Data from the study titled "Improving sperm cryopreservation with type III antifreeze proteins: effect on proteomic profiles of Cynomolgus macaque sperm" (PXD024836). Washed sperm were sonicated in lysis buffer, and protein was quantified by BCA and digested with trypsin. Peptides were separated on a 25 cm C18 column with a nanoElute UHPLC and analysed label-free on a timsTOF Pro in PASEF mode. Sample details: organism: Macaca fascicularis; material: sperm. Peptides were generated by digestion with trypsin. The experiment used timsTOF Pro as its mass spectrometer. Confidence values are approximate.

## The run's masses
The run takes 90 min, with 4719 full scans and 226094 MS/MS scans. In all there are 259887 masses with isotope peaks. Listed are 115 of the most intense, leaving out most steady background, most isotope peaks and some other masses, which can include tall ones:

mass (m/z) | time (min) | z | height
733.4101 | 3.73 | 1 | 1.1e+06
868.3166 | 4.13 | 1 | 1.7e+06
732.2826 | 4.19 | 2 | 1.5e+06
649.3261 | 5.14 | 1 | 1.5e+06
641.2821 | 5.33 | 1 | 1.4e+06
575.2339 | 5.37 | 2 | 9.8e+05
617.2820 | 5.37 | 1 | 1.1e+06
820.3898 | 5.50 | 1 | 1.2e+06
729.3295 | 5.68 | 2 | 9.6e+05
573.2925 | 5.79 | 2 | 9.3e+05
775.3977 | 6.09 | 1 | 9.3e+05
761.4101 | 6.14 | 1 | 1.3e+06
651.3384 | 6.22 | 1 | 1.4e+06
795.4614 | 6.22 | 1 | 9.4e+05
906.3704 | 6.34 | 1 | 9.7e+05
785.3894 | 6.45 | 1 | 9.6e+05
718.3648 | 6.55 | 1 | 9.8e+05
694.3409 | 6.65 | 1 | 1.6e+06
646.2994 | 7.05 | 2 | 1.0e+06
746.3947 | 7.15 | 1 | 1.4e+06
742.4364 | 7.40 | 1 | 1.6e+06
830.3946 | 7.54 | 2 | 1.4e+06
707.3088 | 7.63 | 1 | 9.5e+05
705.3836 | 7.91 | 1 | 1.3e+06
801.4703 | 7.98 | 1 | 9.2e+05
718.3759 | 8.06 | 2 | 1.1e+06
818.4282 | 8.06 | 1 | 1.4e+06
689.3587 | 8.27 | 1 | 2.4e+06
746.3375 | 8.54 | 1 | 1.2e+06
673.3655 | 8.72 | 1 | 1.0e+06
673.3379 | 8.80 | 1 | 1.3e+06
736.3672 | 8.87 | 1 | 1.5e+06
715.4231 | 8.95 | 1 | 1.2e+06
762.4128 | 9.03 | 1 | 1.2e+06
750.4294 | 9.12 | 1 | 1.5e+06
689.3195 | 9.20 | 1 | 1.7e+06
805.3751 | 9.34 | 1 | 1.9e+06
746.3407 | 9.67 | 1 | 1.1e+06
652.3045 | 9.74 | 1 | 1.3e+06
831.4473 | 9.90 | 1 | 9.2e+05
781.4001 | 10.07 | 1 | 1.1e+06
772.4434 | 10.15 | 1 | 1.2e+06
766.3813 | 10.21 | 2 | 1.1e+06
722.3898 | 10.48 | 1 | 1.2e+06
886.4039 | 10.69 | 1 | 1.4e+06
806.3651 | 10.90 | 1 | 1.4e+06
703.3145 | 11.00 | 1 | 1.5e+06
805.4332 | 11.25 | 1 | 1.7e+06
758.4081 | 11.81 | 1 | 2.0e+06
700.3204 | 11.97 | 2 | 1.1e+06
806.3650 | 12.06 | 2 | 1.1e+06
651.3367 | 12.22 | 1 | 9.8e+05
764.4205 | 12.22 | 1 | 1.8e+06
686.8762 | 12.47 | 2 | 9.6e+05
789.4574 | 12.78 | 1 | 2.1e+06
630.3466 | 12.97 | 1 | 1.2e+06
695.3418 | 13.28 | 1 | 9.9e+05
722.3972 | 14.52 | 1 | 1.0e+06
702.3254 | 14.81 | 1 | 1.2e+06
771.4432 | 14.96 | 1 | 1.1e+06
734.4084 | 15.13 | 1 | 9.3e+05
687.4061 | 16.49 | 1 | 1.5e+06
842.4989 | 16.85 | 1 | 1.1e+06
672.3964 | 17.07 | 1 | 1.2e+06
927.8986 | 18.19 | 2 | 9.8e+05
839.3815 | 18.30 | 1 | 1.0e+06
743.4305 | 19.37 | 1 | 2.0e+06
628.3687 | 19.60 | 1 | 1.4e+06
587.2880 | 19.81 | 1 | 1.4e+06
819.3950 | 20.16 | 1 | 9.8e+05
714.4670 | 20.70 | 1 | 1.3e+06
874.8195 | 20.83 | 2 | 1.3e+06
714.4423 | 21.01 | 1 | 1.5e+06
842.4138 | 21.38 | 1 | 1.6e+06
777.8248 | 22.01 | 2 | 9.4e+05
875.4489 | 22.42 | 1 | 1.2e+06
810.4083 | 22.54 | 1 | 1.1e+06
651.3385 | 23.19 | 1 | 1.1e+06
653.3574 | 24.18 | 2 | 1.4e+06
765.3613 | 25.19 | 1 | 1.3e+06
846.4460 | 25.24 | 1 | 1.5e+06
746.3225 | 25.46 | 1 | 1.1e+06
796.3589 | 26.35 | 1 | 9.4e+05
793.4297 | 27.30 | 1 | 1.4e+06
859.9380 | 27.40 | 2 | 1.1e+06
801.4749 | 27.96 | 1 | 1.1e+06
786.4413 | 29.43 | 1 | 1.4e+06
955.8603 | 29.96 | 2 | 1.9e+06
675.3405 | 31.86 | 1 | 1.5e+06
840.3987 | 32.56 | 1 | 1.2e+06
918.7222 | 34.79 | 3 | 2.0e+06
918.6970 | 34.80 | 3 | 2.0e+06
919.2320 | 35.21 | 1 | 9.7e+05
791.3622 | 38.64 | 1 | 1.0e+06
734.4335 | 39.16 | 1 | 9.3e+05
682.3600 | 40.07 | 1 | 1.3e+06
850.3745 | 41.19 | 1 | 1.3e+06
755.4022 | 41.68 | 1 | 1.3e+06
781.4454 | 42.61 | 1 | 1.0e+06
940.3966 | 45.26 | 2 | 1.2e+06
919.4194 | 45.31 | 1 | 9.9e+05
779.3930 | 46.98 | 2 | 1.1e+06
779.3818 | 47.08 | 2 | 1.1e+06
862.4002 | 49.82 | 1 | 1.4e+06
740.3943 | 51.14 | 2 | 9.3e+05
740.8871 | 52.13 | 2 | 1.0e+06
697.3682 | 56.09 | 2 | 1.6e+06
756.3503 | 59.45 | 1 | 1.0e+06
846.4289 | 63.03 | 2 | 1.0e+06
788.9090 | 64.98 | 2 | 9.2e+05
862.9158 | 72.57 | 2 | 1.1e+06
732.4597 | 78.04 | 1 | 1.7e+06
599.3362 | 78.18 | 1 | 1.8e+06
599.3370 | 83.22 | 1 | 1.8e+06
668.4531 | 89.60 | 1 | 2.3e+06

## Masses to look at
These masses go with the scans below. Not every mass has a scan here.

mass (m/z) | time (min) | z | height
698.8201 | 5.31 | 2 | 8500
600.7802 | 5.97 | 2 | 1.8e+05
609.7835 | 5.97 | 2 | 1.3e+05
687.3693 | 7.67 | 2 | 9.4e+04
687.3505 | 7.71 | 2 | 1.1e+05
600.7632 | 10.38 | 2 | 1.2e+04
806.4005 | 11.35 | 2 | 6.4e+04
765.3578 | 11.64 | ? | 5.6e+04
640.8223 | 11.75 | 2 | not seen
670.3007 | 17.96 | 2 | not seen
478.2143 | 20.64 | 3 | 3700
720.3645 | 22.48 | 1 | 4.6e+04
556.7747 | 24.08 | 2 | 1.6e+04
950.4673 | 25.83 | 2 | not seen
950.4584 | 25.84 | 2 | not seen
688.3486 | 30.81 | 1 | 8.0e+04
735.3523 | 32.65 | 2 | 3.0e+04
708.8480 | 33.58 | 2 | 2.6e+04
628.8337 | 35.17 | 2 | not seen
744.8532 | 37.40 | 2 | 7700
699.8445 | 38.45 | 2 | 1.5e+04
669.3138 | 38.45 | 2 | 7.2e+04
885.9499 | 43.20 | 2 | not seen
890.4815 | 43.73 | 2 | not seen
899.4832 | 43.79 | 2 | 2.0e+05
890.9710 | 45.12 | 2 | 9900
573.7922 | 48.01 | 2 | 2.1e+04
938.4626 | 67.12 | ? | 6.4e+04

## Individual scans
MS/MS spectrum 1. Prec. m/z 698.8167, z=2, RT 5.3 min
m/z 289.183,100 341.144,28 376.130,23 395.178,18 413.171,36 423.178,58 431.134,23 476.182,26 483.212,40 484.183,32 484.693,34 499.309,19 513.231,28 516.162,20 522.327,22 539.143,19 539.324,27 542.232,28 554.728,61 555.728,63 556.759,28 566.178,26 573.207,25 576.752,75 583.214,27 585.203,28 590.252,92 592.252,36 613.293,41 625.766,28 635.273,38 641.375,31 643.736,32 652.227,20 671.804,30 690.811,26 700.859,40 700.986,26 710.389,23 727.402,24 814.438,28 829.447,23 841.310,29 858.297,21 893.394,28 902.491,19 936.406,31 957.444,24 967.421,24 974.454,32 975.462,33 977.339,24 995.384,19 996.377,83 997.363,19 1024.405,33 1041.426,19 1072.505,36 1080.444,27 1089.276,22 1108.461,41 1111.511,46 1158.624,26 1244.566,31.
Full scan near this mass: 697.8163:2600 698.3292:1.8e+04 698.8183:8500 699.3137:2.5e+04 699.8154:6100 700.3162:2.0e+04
Matches: {"GPMHC[Carbamidomethyl]SSTHIAAK": "99%"}
Ions assigned: [(289.18, "y_3"), (413.17, "internal SSTH"), (423.18, "b_4"), (516.16, "internal MHC[Carbamidomethyl]S"), (539.32, "y_5"), (554.73, "b_10 2+"), (583.21, "b_5"), (590.25, "b_11 2+"), (625.77, "b_12 2+"), (652.23, "b_6-H2O"), (710.39, "y_7-NH3"), (727.40, "y_7"), (814.44, "y_8"), (957.44, "y_9-NH3"), (974.45, "y_9"), (975.46, "y_9 isotope"), (995.38, "b_9"), (1108.46, "b_10"), (1111.51, "y_10")]

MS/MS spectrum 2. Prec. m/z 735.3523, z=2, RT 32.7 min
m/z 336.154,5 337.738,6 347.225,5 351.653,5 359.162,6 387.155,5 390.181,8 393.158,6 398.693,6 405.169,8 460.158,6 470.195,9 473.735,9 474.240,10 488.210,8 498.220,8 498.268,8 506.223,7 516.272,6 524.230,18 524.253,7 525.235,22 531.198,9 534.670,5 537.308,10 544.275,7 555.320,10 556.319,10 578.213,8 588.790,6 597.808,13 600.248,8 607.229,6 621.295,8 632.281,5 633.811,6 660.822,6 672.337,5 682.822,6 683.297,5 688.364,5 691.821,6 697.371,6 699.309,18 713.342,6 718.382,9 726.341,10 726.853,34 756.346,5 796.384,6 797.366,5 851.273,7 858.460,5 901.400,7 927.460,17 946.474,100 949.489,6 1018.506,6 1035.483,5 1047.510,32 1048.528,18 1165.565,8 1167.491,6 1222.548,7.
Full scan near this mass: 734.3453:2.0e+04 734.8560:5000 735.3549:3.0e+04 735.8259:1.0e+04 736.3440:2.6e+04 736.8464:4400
Matches: {"STSFTPMYHAVTK": "99%"}
Ions assigned: [(336.15, "internal TSF"), (347.23, "y_3"), (405.17, "b_4-H2O"), (506.22, "b_5-H2O"), (524.23, "b_5"), (537.31, "y_5-H2O"), (555.32, "y_5"), (588.79, "y_10-H2O 2+"), (718.38, "y_6"), (726.34, "precursor-H2O 2+"), (946.47, "y_8"), (1047.51, "y_9"), (1222.55, "b_11")]

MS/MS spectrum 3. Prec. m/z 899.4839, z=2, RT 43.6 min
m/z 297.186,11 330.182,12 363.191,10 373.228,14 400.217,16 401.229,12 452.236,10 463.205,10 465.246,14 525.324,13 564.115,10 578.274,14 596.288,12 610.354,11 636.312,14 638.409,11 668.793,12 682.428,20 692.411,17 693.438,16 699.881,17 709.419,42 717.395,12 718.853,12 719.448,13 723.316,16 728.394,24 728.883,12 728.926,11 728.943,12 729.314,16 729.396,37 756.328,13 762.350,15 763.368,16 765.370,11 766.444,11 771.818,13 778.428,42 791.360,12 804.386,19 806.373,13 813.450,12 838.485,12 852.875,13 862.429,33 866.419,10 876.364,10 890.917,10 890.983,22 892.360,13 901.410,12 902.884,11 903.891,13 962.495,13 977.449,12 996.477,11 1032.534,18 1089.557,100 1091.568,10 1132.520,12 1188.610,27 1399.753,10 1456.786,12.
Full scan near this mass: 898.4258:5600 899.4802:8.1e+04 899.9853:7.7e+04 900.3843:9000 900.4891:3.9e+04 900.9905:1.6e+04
Matches: {"TAAVGPLVGAVVQGTNSTR": "90%"}
Ions assigned: [(363.19, "y_3"), (400.22, "b_5"), (578.27, "y_5"), (610.35, "b_7"), (699.88, "y_14 2+"), (709.42, "b_8"), (728.39, "y_15 2+"), (763.37, "y_7"), (766.44, "b_9"), (813.45, "y_17 2+"), (862.43, "y_8"), (890.98, "precursor-NH3 2+"), (1032.53, "y_10"), (1089.56, "y_11"), (1188.61, "y_12")]

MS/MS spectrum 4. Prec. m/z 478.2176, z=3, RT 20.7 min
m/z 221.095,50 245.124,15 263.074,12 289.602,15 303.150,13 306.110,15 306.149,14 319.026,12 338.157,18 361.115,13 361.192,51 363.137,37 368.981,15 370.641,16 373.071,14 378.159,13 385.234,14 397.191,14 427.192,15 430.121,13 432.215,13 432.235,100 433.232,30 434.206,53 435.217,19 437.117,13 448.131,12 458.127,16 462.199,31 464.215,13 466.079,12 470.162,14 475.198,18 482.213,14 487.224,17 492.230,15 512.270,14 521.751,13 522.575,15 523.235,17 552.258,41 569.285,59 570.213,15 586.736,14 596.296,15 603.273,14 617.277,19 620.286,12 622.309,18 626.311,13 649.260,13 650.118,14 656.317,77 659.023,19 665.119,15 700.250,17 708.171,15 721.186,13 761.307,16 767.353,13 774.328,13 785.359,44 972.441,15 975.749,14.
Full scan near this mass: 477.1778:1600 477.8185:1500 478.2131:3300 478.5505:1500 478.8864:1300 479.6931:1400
Matches: {"[Gln->pyro-Glu]-QHNVWESHAWR": "99%"}
Ions assigned: [(361.19, "y_2"), (363.14, "b_3"), (432.24, "y_3"), (434.21, "a_4"), (462.20, "b_4"), (552.26, "y_4-NH3"), (569.29, "y_4"), (656.32, "y_5"), (767.35, "y_6-H2O"), (785.36, "y_6")]

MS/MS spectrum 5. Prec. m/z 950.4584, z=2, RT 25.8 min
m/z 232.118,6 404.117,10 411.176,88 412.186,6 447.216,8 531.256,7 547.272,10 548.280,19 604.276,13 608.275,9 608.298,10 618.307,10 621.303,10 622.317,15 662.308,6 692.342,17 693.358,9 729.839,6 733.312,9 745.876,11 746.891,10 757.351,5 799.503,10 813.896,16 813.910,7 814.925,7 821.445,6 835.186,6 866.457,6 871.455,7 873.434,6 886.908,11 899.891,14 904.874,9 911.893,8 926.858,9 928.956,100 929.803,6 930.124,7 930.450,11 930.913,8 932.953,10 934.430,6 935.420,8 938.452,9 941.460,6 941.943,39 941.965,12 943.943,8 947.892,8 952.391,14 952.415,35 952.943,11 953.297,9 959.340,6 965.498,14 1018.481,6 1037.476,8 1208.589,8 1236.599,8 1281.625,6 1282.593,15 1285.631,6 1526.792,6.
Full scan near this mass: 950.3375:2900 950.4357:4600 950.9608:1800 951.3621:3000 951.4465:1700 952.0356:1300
Matches: {"C[Carbamidomethyl]LHPLANETFVAK[Carbamyl]DNK": "20%", "C[Carbamidomethyl]LHPLANETFVAKDNK[Carbamyl]": "20%", "another sequence or form": "60%"}
Ions assigned, assuming the first: [(411.18, "b_3"), (547.27, "y_4"), (618.31, "y_5"), (621.30, "b_5"), (692.34, "b_6"), (813.91, "y_14 2+"), (935.42, "b_8"), (941.46, "precursor-H2O 2+"), (941.97, "precursor-NH3 2+"), (965.50, "y_8"), (1018.48, "b_9-H2O"), (1208.59, "y_10"), (1282.59, "b_11")]

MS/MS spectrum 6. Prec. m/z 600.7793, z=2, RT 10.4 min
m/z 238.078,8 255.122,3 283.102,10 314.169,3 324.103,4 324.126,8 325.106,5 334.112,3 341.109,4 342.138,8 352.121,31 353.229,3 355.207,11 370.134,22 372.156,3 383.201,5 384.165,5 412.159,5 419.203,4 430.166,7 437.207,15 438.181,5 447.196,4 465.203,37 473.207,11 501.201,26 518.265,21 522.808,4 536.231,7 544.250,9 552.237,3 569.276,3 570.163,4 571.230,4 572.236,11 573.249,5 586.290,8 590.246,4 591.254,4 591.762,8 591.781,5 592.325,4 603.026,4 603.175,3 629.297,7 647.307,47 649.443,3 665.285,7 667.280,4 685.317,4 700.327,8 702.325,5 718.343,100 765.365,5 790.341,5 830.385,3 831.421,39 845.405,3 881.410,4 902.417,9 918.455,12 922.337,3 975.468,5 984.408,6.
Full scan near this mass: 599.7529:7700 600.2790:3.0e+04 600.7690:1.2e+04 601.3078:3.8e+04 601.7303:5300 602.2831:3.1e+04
Matches: {"[Glu->pyro-Glu]-EGGGSLAEYHAK": "75%", "another sequence or form": "25%"}
Ions assigned: [(283.10, "b_4"), (314.17, "internal LAE"), (342.14, "a_5"), (352.12, "b_5-H2O"), (355.21, "y_3"), (370.13, "b_5"), (412.16, "internal EYH-H2O"), (430.17, "internal EYH"), (465.20, "b_6-H2O"), (501.20, "internal AEYH"), (518.27, "y_4"), (536.23, "b_7-H2O"), (591.78, "precursor-H2O 2+"), (629.30, "y_5-H2O"), (647.31, "y_5"), (665.29, "b_8-H2O"), (700.33, "y_6-H2O"), (718.34, "y_6"), (831.42, "y_7"), (918.46, "y_8"), (975.47, "y_9")]

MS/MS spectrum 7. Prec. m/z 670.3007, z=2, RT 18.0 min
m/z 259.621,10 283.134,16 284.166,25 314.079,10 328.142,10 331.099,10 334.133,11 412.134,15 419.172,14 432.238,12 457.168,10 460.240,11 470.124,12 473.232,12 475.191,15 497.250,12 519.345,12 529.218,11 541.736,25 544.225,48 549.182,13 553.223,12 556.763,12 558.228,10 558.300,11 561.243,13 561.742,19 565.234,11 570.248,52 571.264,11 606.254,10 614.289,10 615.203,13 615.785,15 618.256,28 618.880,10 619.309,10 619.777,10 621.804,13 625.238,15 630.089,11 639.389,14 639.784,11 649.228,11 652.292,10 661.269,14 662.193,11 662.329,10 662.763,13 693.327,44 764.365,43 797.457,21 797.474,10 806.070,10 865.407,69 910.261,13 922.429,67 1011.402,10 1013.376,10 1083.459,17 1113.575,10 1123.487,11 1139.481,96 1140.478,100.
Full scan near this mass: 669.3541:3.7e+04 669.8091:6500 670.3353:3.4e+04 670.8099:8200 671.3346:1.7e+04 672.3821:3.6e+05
Matches: {"TVGC[Carbamidomethyl]GTAFDFHK": "99%"}
Ions assigned: [(284.17, "y_2"), (334.13, "internal AFD"), (475.19, "b_5"), (541.74, "y_9 2+"), (558.23, "b_6-H2O"), (561.24, "y_10-H2O 2+"), (570.25, "y_10 2+"), (619.78, "y_11 2+"), (693.33, "y_5"), (764.37, "y_6"), (865.41, "y_7"), (922.43, "y_8"), (1139.48, "y_10"), (1140.48, "y_10 isotope")]

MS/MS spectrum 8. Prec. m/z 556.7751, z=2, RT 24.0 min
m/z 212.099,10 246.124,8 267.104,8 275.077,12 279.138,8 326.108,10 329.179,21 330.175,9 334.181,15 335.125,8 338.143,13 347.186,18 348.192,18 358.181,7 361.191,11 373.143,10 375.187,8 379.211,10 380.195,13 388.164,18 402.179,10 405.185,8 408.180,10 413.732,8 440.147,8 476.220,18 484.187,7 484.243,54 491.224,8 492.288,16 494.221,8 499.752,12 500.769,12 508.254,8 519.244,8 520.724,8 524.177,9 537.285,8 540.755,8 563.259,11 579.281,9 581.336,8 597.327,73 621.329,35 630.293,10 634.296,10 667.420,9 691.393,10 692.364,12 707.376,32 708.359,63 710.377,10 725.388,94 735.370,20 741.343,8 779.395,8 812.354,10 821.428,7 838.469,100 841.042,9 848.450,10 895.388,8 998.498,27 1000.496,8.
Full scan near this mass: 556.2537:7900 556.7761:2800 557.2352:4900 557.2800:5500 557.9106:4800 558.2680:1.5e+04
Matches: {"NC[Carbamidomethyl]LQLHEAK": "99%"}
Ions assigned: [(267.10, "internal HE"), (275.08, "b_2"), (329.18, "y_3-H2O"), (338.14, "internal HEA"), (347.19, "y_3"), (388.16, "b_3"), (402.18, "internal C[Carbamidomethyl]LQ"), (484.24, "y_4"), (492.29, "internal LQLH"), (499.75, "y_8 2+"), (597.33, "y_5"), (707.38, "y_6-H2O"), (708.36, "y_6-NH3"), (725.39, "y_6"), (821.43, "y_7-NH3"), (838.47, "y_7"), (895.39, "b_7"), (998.50, "y_8")]

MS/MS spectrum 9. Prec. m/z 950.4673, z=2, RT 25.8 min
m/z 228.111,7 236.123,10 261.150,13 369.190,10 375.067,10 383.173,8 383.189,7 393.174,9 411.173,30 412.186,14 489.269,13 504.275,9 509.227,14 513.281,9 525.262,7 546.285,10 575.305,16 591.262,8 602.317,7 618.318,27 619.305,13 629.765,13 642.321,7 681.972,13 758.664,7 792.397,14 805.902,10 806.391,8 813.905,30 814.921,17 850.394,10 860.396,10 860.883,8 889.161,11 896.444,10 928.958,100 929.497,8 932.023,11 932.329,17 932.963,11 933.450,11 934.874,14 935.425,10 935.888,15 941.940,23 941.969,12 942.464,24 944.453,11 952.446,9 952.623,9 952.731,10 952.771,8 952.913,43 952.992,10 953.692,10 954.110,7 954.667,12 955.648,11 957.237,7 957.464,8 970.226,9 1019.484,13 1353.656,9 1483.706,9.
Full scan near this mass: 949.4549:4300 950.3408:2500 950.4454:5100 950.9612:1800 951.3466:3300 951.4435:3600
Matches: {"C[Carbamidomethyl]LHPLANETFVAK[Carbamyl]DNK": "40%", "another sequence or form": "60%"}
Ions assigned: [(261.15, "y_2"), (383.19, "a_3"), (393.17, "b_3-H2O"), (411.17, "b_3"), (618.32, "y_5"), (806.39, "b_7"), (813.91, "y_14 2+"), (935.43, "b_8"), (941.97, "precursor-NH3 2+"), (942.46, "precursor-NH3 2+ isotope"), (1353.66, "b_12")]

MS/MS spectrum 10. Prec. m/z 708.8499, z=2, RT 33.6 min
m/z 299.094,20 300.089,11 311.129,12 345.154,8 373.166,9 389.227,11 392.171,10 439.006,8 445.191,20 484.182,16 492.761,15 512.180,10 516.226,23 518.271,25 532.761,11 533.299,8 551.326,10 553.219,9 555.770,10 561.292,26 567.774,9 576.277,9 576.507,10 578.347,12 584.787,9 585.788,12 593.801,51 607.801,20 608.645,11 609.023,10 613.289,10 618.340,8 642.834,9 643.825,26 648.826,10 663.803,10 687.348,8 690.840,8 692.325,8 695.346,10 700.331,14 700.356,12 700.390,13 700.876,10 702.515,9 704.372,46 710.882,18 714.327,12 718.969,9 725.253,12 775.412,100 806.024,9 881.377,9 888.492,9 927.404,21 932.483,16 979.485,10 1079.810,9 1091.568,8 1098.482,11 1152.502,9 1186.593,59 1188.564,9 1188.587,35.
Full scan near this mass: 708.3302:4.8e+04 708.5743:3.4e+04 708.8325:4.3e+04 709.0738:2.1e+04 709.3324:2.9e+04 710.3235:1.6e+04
Matches: {"MVNSN[Ammonia-loss]LASVEELK": "35%", "MVN[Ammonia-loss]SNLASVEELK": "5%", "another sequence or form": "60%"}
Ions assigned, assuming the first: [(299.09, "internal NSN[Ammonia-loss]"), (345.15, "b_3"), (445.19, "internal SVEE"), (512.18, "b_5-NH3"), (518.27, "y_4"), (584.79, "y_11-H2O 2+"), (593.80, "y_11 2+"), (687.35, "y_6-NH3"), (700.33, "precursor-NH3 2+"), (704.37, "y_6"), (775.41, "y_7"), (888.49, "y_8"), (1186.59, "y_11")]

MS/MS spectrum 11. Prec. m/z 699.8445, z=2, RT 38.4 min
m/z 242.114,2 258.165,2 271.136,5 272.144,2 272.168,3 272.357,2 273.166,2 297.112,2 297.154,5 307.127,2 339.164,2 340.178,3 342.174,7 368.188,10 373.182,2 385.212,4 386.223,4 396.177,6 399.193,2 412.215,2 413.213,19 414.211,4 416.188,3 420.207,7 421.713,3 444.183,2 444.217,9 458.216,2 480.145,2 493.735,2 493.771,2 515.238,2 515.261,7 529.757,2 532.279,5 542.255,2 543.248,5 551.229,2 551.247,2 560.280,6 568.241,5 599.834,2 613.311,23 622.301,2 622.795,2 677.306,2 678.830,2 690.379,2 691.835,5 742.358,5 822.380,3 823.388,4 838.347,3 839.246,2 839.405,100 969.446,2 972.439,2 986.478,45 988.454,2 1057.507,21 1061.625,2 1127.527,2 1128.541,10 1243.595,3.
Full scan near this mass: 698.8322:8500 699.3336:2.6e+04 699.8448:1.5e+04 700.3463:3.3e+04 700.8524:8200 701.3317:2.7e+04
Matches: {"GVNAAFPEGFHPR": "99%"}
Ions assigned: [(271.14, "b_3"), (272.17, "y_2"), (342.17, "b_4"), (385.21, "a_5"), (396.18, "b_5-NH3"), (413.21, "b_5"), (420.21, "y_7 2+"), (493.74, "y_8 2+"), (532.28, "a_6"), (543.25, "b_6-NH3"), (560.28, "b_6"), (568.24, "internal PEGFH"), (613.31, "y_5"), (742.36, "y_6"), (822.38, "y_7-NH3"), (839.41, "y_7"), (969.45, "y_8-NH3"), (972.44, "b_10-H2O"), (986.48, "y_8"), (1057.51, "y_9"), (1127.53, "b_11"), (1128.54, "y_10")]

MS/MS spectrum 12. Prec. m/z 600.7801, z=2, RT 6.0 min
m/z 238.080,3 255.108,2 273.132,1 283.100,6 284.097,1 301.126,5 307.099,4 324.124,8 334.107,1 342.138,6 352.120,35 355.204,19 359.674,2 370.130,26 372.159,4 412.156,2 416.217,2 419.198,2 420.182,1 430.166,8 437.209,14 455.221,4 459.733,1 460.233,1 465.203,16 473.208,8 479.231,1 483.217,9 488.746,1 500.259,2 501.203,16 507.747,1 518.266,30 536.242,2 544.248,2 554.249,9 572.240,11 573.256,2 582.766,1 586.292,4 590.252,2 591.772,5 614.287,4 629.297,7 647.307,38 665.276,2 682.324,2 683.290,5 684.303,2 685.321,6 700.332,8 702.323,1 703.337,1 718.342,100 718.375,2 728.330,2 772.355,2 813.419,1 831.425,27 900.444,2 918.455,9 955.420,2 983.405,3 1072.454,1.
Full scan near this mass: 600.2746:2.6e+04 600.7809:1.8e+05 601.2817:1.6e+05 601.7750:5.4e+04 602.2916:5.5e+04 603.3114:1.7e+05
Matches: {"[Glu->pyro-Glu]-EGGGSLAEYHAK": "70%", "another sequence or form": "30%"}
Ions assigned: [(255.11, "a_4"), (273.13, "internal YH-CO"), (283.10, "b_4"), (301.13, "internal YH"), (342.14, "a_5"), (352.12, "b_5-H2O"), (355.20, "y_3"), (359.67, "y_6 2+"), (370.13, "b_5"), (372.16, "internal YHA"), (412.16, "internal EYH-H2O"), (416.22, "y_7 2+"), (430.17, "internal EYH"), (455.22, "a_6"), (459.73, "y_8 2+"), (460.23, "y_8 2+ isotope"), (465.20, "b_6-H2O"), (483.22, "b_6"), (500.26, "y_4-H2O"), (501.20, "internal AEYH"), (507.75, "y_10-H2O 2+"), (518.27, "y_4"), (536.24, "b_7-H2O"), (554.25, "b_7"), (591.77, "precursor-H2O 2+"), (629.30, "y_5-H2O"), (647.31, "y_5"), (665.28, "b_8-H2O"), (683.29, "b_8"), (700.33, "y_6-H2O"), (718.34, "y_6"), (813.42, "y_7-H2O"), (831.43, "y_7"), (900.44, "y_8-H2O"), (918.46, "y_8"), (955.42, "a_10"), (983.41, "b_10")]

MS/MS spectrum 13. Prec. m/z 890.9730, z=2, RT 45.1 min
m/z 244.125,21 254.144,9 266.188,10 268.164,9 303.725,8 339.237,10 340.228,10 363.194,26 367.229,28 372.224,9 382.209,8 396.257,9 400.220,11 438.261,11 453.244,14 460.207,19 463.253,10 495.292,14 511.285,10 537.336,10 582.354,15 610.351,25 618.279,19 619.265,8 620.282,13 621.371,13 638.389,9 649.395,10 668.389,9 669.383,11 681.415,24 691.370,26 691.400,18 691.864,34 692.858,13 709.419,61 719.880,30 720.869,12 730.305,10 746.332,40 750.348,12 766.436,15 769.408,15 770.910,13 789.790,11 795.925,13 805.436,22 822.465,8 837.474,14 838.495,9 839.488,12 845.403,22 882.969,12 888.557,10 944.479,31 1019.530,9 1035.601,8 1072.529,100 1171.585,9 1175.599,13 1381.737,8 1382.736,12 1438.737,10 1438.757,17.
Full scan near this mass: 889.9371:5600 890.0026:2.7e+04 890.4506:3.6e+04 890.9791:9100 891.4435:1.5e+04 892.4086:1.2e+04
Compared with scan 3, this peptide measures about 17.02 Da lighter. Recurring here: that scan's b_5, b_7, b_8, b_9 and y_3. Shifted by that mass, divided by the ion's charge: scan 3's y_7 to 746.33, y_8 to 845.40, y_11 to 1072.53, y_12 to 1171.59, y_14 2+ to 691.37.
Matches: {"TAAVGPLVGAVVQGTN[Ammonia-loss]STR": "70%", "another sequence or form": "30%"}
Ions assigned: [(244.13, "b_3"), (268.16, "internal GPL"), (363.19, "y_3"), (367.23, "internal VGPL"), (382.21, "b_5-H2O"), (400.22, "b_5"), (460.21, "y_4"), (537.34, "internal PLVGAV"), (582.35, "a_7"), (610.35, "b_7"), (618.28, "y_6"), (691.37, "y_14 2+"), (691.40, "b_8-H2O"), (709.42, "b_8"), (719.88, "y_15 2+"), (746.33, "y_7"), (766.44, "b_9"), (769.41, "y_16 2+"), (795.93, "y_17-H2O 2+"), (837.47, "b_10"), (845.40, "y_8"), (944.48, "y_9"), (1035.60, "b_12"), (1072.53, "y_11"), (1171.59, "y_12"), (1381.74, "y_14"), (1382.74, "y_14 isotope"), (1438.76, "y_15")]

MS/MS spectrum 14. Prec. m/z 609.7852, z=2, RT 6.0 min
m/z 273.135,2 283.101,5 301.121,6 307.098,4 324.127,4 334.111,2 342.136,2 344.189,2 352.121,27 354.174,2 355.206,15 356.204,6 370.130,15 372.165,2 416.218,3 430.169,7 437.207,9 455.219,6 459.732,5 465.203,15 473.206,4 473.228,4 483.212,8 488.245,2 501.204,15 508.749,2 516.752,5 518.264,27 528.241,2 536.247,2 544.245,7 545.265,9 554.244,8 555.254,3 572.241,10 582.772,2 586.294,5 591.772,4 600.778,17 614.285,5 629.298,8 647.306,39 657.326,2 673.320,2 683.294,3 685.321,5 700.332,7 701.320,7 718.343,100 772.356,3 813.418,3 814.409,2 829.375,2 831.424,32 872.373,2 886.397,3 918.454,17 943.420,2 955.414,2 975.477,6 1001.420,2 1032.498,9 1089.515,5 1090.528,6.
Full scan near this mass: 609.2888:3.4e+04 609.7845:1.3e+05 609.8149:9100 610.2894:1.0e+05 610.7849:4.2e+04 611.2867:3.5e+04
Matches: {"EGGGSLAEYHAK": "99%"}
Ions assigned: [(283.10, "b_4-H2O"), (355.21, "y_3"), (370.13, "b_5-H2O"), (372.17, "internal YHA"), (416.22, "y_7 2+"), (430.17, "internal EYH"), (459.73, "y_8 2+"), (483.21, "b_6-H2O"), (488.25, "y_9 2+"), (501.20, "internal AEYH"), (516.75, "y_10 2+"), (518.26, "y_4"), (545.27, "y_11 2+"), (554.24, "b_7-H2O"), (600.78, "precursor-H2O 2+"), (629.30, "y_5-H2O"), (647.31, "y_5"), (683.29, "b_8-H2O"), (700.33, "y_6-H2O"), (701.32, "y_6-NH3"), (718.34, "y_6"), (813.42, "y_7-H2O"), (814.41, "y_7-NH3"), (831.42, "y_7"), (918.45, "y_8"), (975.48, "y_9"), (1001.42, "b_10"), (1032.50, "y_10"), (1089.52, "y_11"), (1090.53, "y_11 isotope")]

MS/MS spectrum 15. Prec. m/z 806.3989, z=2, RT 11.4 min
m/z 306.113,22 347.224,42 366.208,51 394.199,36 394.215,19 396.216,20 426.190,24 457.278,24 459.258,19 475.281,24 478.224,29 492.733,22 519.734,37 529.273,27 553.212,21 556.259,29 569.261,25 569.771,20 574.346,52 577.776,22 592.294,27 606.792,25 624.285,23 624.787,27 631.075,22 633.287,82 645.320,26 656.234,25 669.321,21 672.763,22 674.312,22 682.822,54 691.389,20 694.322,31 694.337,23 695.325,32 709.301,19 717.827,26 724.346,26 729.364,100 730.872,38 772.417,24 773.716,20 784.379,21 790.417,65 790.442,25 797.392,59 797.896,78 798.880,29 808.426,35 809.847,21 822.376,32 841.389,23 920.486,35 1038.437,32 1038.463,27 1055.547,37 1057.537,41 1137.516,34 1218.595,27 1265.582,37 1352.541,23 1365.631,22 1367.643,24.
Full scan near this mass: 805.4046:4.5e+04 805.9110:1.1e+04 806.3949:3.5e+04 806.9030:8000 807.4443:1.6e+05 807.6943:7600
Matches: {"PGPAAYHQTDVQVTK": "99%"}
Ions assigned: [(347.22, "y_3"), (366.21, "a_5"), (394.22, "b_5"), (457.28, "y_4-H2O"), (475.28, "y_4"), (519.73, "b_10 2+"), (569.26, "b_11 2+"), (574.35, "y_5"), (624.29, "b_12-H2O 2+"), (624.79, "b_12-NH3 2+"), (633.29, "b_12 2+"), (645.32, "y_11 2+"), (674.31, "b_13-NH3 2+"), (682.82, "b_13 2+"), (694.34, "b_7"), (724.35, "b_14-H2O 2+"), (729.36, "y_13 2+"), (772.42, "y_7-H2O"), (790.44, "y_7"), (797.39, "precursor-H2O 2+"), (797.90, "precursor-NH3 2+"), (822.38, "b_8"), (1038.46, "b_10"), (1055.55, "y_9"), (1137.52, "b_11"), (1218.60, "y_10"), (1265.58, "b_12")]

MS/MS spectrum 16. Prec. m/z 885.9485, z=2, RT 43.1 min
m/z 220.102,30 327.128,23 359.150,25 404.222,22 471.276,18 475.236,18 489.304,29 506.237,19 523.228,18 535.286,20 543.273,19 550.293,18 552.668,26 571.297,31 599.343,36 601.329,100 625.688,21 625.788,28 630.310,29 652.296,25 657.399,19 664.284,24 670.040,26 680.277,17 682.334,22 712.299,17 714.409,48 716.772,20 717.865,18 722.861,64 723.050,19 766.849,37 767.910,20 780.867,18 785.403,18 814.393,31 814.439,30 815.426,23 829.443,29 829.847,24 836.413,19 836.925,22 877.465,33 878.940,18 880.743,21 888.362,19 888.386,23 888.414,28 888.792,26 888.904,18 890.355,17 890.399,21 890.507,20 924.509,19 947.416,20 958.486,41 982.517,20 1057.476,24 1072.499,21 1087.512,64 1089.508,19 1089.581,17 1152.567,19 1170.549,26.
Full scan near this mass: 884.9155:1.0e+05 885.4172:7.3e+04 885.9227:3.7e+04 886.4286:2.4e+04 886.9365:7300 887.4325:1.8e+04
Matches: {"VLDKDLEEDIPEISR": "90%"}
Ions assigned: [(571.30, "b_5"), (601.33, "y_5"), (714.41, "y_6"), (829.44, "y_7"), (836.41, "y_14 2+"), (958.49, "y_8"), (1087.51, "y_9"), (1152.57, "b_10-H2O")]

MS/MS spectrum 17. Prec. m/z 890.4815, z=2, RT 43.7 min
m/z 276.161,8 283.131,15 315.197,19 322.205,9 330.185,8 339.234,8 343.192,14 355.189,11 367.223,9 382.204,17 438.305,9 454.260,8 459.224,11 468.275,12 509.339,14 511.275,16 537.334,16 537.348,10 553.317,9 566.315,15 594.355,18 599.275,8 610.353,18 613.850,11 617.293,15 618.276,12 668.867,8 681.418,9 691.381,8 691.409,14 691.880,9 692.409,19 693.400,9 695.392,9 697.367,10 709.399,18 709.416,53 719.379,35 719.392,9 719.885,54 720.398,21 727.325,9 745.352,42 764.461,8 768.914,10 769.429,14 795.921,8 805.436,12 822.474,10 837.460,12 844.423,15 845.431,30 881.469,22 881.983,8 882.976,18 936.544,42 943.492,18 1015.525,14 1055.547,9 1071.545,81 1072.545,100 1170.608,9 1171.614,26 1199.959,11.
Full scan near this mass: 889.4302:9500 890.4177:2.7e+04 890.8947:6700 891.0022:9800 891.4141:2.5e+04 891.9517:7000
Matches: {"TAAVGPLVGAVVQGTNS[Dehydrated]TR": "45%", "TAAVGPLVGAVVQGTNST[Dehydrated]R": "30%", "TAAVGPLVGAVVQGT[Dehydrated]NSTR": "10%"}
Ions assigned, assuming the first: [(276.16, "y_2"), (315.20, "a_4"), (343.19, "b_4"), (382.20, "b_5-H2O"), (459.22, "y_4"), (537.33, "internal PLVGAV"), (599.28, "y_6-H2O"), (610.35, "b_7"), (617.29, "y_6"), (681.42, "a_8"), (691.41, "b_8-H2O"), (709.42, "b_8"), (719.39, "y_15 2+"), (745.35, "y_7"), (768.91, "y_16 2+"), (795.92, "y_17-NH3 2+"), (837.46, "b_10"), (844.42, "y_8"), (881.47, "precursor-H2O 2+"), (881.98, "precursor-NH3 2+"), (936.54, "b_11"), (943.49, "y_9"), (1071.55, "y_11"), (1072.55, "y_11 isotope"), (1170.61, "y_12")]

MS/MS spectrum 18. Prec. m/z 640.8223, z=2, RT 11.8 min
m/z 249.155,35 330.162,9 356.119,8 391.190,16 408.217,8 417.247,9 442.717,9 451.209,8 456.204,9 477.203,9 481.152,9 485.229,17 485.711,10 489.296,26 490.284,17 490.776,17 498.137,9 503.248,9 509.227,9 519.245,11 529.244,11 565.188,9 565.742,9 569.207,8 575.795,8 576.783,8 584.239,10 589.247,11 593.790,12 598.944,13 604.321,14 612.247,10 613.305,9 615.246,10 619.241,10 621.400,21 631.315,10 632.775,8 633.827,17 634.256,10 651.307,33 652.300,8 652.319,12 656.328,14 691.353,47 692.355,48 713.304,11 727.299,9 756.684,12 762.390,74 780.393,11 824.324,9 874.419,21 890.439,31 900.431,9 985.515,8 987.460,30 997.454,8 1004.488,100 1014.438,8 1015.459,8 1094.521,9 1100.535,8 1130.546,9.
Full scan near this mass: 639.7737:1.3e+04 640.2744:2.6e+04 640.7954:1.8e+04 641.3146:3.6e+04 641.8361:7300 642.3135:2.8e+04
Matches: {"YINQASDLTQK": "99%"}
Ions assigned: [(249.16, "a_2"), (330.16, "internal DLT"), (391.19, "b_3"), (489.30, "y_4"), (519.25, "b_4"), (604.32, "y_5"), (691.35, "y_6"), (762.39, "y_7"), (890.44, "y_8"), (987.46, "y_9-NH3"), (1004.49, "y_9"), (1100.54, "y_10-NH3")]

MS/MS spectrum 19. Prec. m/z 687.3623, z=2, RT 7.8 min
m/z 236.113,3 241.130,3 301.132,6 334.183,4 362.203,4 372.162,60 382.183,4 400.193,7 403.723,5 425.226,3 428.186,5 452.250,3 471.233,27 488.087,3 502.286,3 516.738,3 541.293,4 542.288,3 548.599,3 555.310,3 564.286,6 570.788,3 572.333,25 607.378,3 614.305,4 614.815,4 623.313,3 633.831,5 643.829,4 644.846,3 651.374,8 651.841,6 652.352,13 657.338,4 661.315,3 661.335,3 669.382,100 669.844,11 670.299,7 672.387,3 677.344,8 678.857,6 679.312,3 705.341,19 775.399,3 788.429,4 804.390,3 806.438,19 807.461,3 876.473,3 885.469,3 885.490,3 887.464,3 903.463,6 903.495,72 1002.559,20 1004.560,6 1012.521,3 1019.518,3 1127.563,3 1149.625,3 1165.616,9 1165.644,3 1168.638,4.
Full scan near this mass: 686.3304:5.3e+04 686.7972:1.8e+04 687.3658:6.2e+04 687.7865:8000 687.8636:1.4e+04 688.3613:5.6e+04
Matches: {"AHYVPHPPINTK": "99%"}
Ions assigned: [(334.18, "internal VPH"), (362.20, "y_3"), (372.16, "b_3"), (400.19, "internal HYV"), (403.72, "y_7 2+"), (452.25, "y_8 2+"), (471.23, "b_4"), (555.31, "y_5-NH3"), (572.33, "y_5"), (614.31, "b_11 2+"), (651.37, "y_6-H2O"), (651.84, "y_11 2+"), (652.35, "y_6-NH3"), (669.38, "y_6"), (677.34, "a_6"), (678.86, "precursor-NH3 2+"), (705.34, "b_6"), (788.43, "y_7-H2O"), (806.44, "y_7"), (885.49, "y_8-H2O"), (903.50, "y_8"), (1002.56, "y_9"), (1012.52, "b_9"), (1165.62, "y_10")]

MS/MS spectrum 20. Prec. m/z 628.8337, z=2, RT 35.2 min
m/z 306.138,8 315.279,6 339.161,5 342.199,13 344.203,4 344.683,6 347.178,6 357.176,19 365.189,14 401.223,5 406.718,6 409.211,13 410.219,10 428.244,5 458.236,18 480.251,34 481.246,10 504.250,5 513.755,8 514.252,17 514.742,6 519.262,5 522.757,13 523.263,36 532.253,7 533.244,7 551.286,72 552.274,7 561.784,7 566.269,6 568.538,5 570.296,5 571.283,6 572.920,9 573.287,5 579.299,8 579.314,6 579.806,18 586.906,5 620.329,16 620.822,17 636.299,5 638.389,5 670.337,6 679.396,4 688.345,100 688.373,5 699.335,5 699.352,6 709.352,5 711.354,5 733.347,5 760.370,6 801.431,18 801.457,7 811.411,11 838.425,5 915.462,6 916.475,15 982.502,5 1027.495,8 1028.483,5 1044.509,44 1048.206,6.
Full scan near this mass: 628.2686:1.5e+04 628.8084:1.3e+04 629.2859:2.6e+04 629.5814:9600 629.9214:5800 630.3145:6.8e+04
Matches: {"VIENLHAAAYR": "99%"}
Ions assigned: [(342.20, "b_3"), (344.68, "y_6 2+"), (365.19, "internal NLH"), (401.22, "y_7 2+"), (409.21, "y_3"), (458.24, "y_8 2+"), (480.25, "y_4"), (513.76, "y_9-H2O 2+"), (514.25, "y_9-NH3 2+"), (522.76, "y_9 2+"), (551.29, "y_5"), (570.30, "y_10-H2O 2+"), (579.30, "y_10 2+"), (620.33, "precursor-NH3 2+"), (688.35, "y_6"), (688.37, "b_6-H2O"), (801.43, "y_7"), (915.46, "y_8"), (1027.50, "y_9-NH3"), (1044.51, "y_9")]

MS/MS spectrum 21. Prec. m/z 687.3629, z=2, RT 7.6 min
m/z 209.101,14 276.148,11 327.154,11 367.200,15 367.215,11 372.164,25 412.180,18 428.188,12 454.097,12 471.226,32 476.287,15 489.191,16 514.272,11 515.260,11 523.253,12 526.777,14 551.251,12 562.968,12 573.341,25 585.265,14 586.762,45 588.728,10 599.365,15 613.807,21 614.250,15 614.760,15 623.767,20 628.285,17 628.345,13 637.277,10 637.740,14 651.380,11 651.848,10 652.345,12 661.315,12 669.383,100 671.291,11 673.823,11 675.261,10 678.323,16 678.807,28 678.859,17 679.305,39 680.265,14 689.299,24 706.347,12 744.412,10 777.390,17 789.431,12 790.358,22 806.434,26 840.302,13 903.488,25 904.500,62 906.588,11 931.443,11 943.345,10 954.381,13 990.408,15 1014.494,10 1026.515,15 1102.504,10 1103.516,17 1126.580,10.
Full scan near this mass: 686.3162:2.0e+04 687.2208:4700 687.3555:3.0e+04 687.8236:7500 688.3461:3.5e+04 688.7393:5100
Same precursor as scan 19 and at about the same time. The peaks in common include that scan's b_3, b_4, y_6, y_7, y_8 and y_11 2+.
Matches: {"AHYVPHPPINTK": "99%"}
Ions assigned: [(209.10, "b_2"), (372.16, "b_3"), (471.23, "b_4"), (651.38, "y_6-H2O"), (651.85, "y_11 2+"), (652.35, "y_11 2+ isotope"), (669.38, "y_6"), (678.86, "precursor-NH3 2+"), (789.43, "y_7-NH3"), (806.43, "y_7"), (903.49, "y_8"), (1126.58, "b_10")]

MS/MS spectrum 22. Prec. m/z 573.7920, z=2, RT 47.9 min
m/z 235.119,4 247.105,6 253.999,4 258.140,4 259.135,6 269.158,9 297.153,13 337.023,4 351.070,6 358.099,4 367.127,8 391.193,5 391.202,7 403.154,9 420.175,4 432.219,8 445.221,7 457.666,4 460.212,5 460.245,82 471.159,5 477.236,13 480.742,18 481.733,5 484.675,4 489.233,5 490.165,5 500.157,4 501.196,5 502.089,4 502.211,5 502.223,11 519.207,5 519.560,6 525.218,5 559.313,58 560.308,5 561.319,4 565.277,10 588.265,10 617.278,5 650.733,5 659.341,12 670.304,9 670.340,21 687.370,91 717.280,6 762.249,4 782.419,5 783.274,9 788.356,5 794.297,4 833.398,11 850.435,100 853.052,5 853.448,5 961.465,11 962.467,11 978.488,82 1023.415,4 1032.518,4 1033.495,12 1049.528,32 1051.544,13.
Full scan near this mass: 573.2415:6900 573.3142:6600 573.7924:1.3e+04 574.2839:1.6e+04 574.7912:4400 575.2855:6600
Matches: {"PAQYQVPSTR": "99%"}
Ions assigned: [(259.14, "y_2-NH3"), (269.16, "a_3"), (297.15, "b_3"), (391.19, "internal YQV"), (432.22, "a_4"), (460.21, "b_4"), (460.25, "y_4"), (480.74, "y_8-H2O 2+"), (559.31, "y_5"), (565.28, "precursor-NH3 2+"), (588.27, "b_5"), (670.30, "b_6-NH3"), (670.34, "y_6-NH3"), (687.37, "y_6"), (833.40, "y_7-NH3"), (850.44, "y_7"), (961.47, "y_8-NH3"), (962.47, "y_8-NH3 isotope"), (978.49, "y_8"), (1049.53, "y_9")]

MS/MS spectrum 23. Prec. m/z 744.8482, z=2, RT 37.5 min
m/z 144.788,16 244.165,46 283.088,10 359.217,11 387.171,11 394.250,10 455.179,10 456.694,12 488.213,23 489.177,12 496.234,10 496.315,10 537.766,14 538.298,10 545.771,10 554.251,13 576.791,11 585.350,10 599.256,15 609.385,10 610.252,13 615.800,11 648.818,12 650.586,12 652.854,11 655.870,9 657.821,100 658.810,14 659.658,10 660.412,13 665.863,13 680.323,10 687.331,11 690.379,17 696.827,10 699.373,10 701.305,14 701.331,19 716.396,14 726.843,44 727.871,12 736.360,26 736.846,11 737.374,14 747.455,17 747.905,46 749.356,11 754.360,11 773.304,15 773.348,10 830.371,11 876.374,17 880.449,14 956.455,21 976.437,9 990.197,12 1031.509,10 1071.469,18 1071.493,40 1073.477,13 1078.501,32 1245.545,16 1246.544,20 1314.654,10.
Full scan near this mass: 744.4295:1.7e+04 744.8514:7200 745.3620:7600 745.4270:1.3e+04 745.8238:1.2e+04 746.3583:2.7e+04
Matches: {"SSPGSGHYMLLDPK": "50%", "another sequence or form": "50%"}
Ions assigned: [(244.17, "y_2"), (387.17, "b_8 2+"), (455.18, "b_6-H2O"), (585.35, "y_5"), (610.25, "b_7"), (648.82, "y_12-H2O 2+"), (657.82, "y_12 2+"), (699.37, "y_6-NH3"), (701.33, "y_13 2+"), (716.40, "y_6"), (736.36, "precursor-NH3 2+"), (773.30, "b_8"), (1245.55, "b_12"), (1246.54, "b_12 isotope"), (1314.65, "y_12")]

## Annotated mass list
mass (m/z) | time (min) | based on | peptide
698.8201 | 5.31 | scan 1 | GPMHC[Carbamidomethyl]SSTHIAAK
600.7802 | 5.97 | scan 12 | [Glu->pyro-Glu]-EGGGSLAEYHAK (uncertain)
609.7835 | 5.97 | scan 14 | EGGGSLAEYHAK
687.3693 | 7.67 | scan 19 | AHYVPHPPINTK
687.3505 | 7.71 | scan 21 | AHYVPHPPINTK
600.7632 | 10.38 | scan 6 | [Glu->pyro-Glu]-EGGGSLAEYHAK (uncertain)
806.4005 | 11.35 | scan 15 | PGPAAYHQTDVQVTK
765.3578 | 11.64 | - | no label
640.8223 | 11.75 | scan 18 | YINQASDLTQK
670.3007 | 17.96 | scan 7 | TVGC[Carbamidomethyl]GTAFDFHK
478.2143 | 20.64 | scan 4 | [Gln->pyro-Glu]-QHNVWESHAWR
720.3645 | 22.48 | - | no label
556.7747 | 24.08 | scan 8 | NC[Carbamidomethyl]LQLHEAK
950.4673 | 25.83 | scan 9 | C[Carbamidomethyl]LHPLANETFVAK[Carbamyl]DNK (only a guess)
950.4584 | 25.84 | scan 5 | C[Carbamidomethyl]LHPLANETFVAK[Carbamyl]DNK (only a guess)
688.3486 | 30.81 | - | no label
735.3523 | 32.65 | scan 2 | STSFTPMYHAVTK
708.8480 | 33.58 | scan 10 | MVNSN[Ammonia-loss]LASVEELK (only a guess)
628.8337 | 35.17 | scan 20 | VIENLHAAAYR
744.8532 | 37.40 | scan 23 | SSPGSGHYMLLDPK (only a guess)
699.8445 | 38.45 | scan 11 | GVNAAFPEGFHPR
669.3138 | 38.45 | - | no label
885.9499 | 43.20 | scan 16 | VLDKDLEEDIPEISR
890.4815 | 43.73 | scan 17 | TAAVGPLVGAVVQGTNS[Dehydrated]TR (site uncertain)
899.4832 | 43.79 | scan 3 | TAAVGPLVGAVVQGTNSTR
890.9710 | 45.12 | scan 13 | TAAVGPLVGAVVQGTN[Ammonia-loss]STR (uncertain)
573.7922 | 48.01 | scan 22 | PAQYQVPSTR
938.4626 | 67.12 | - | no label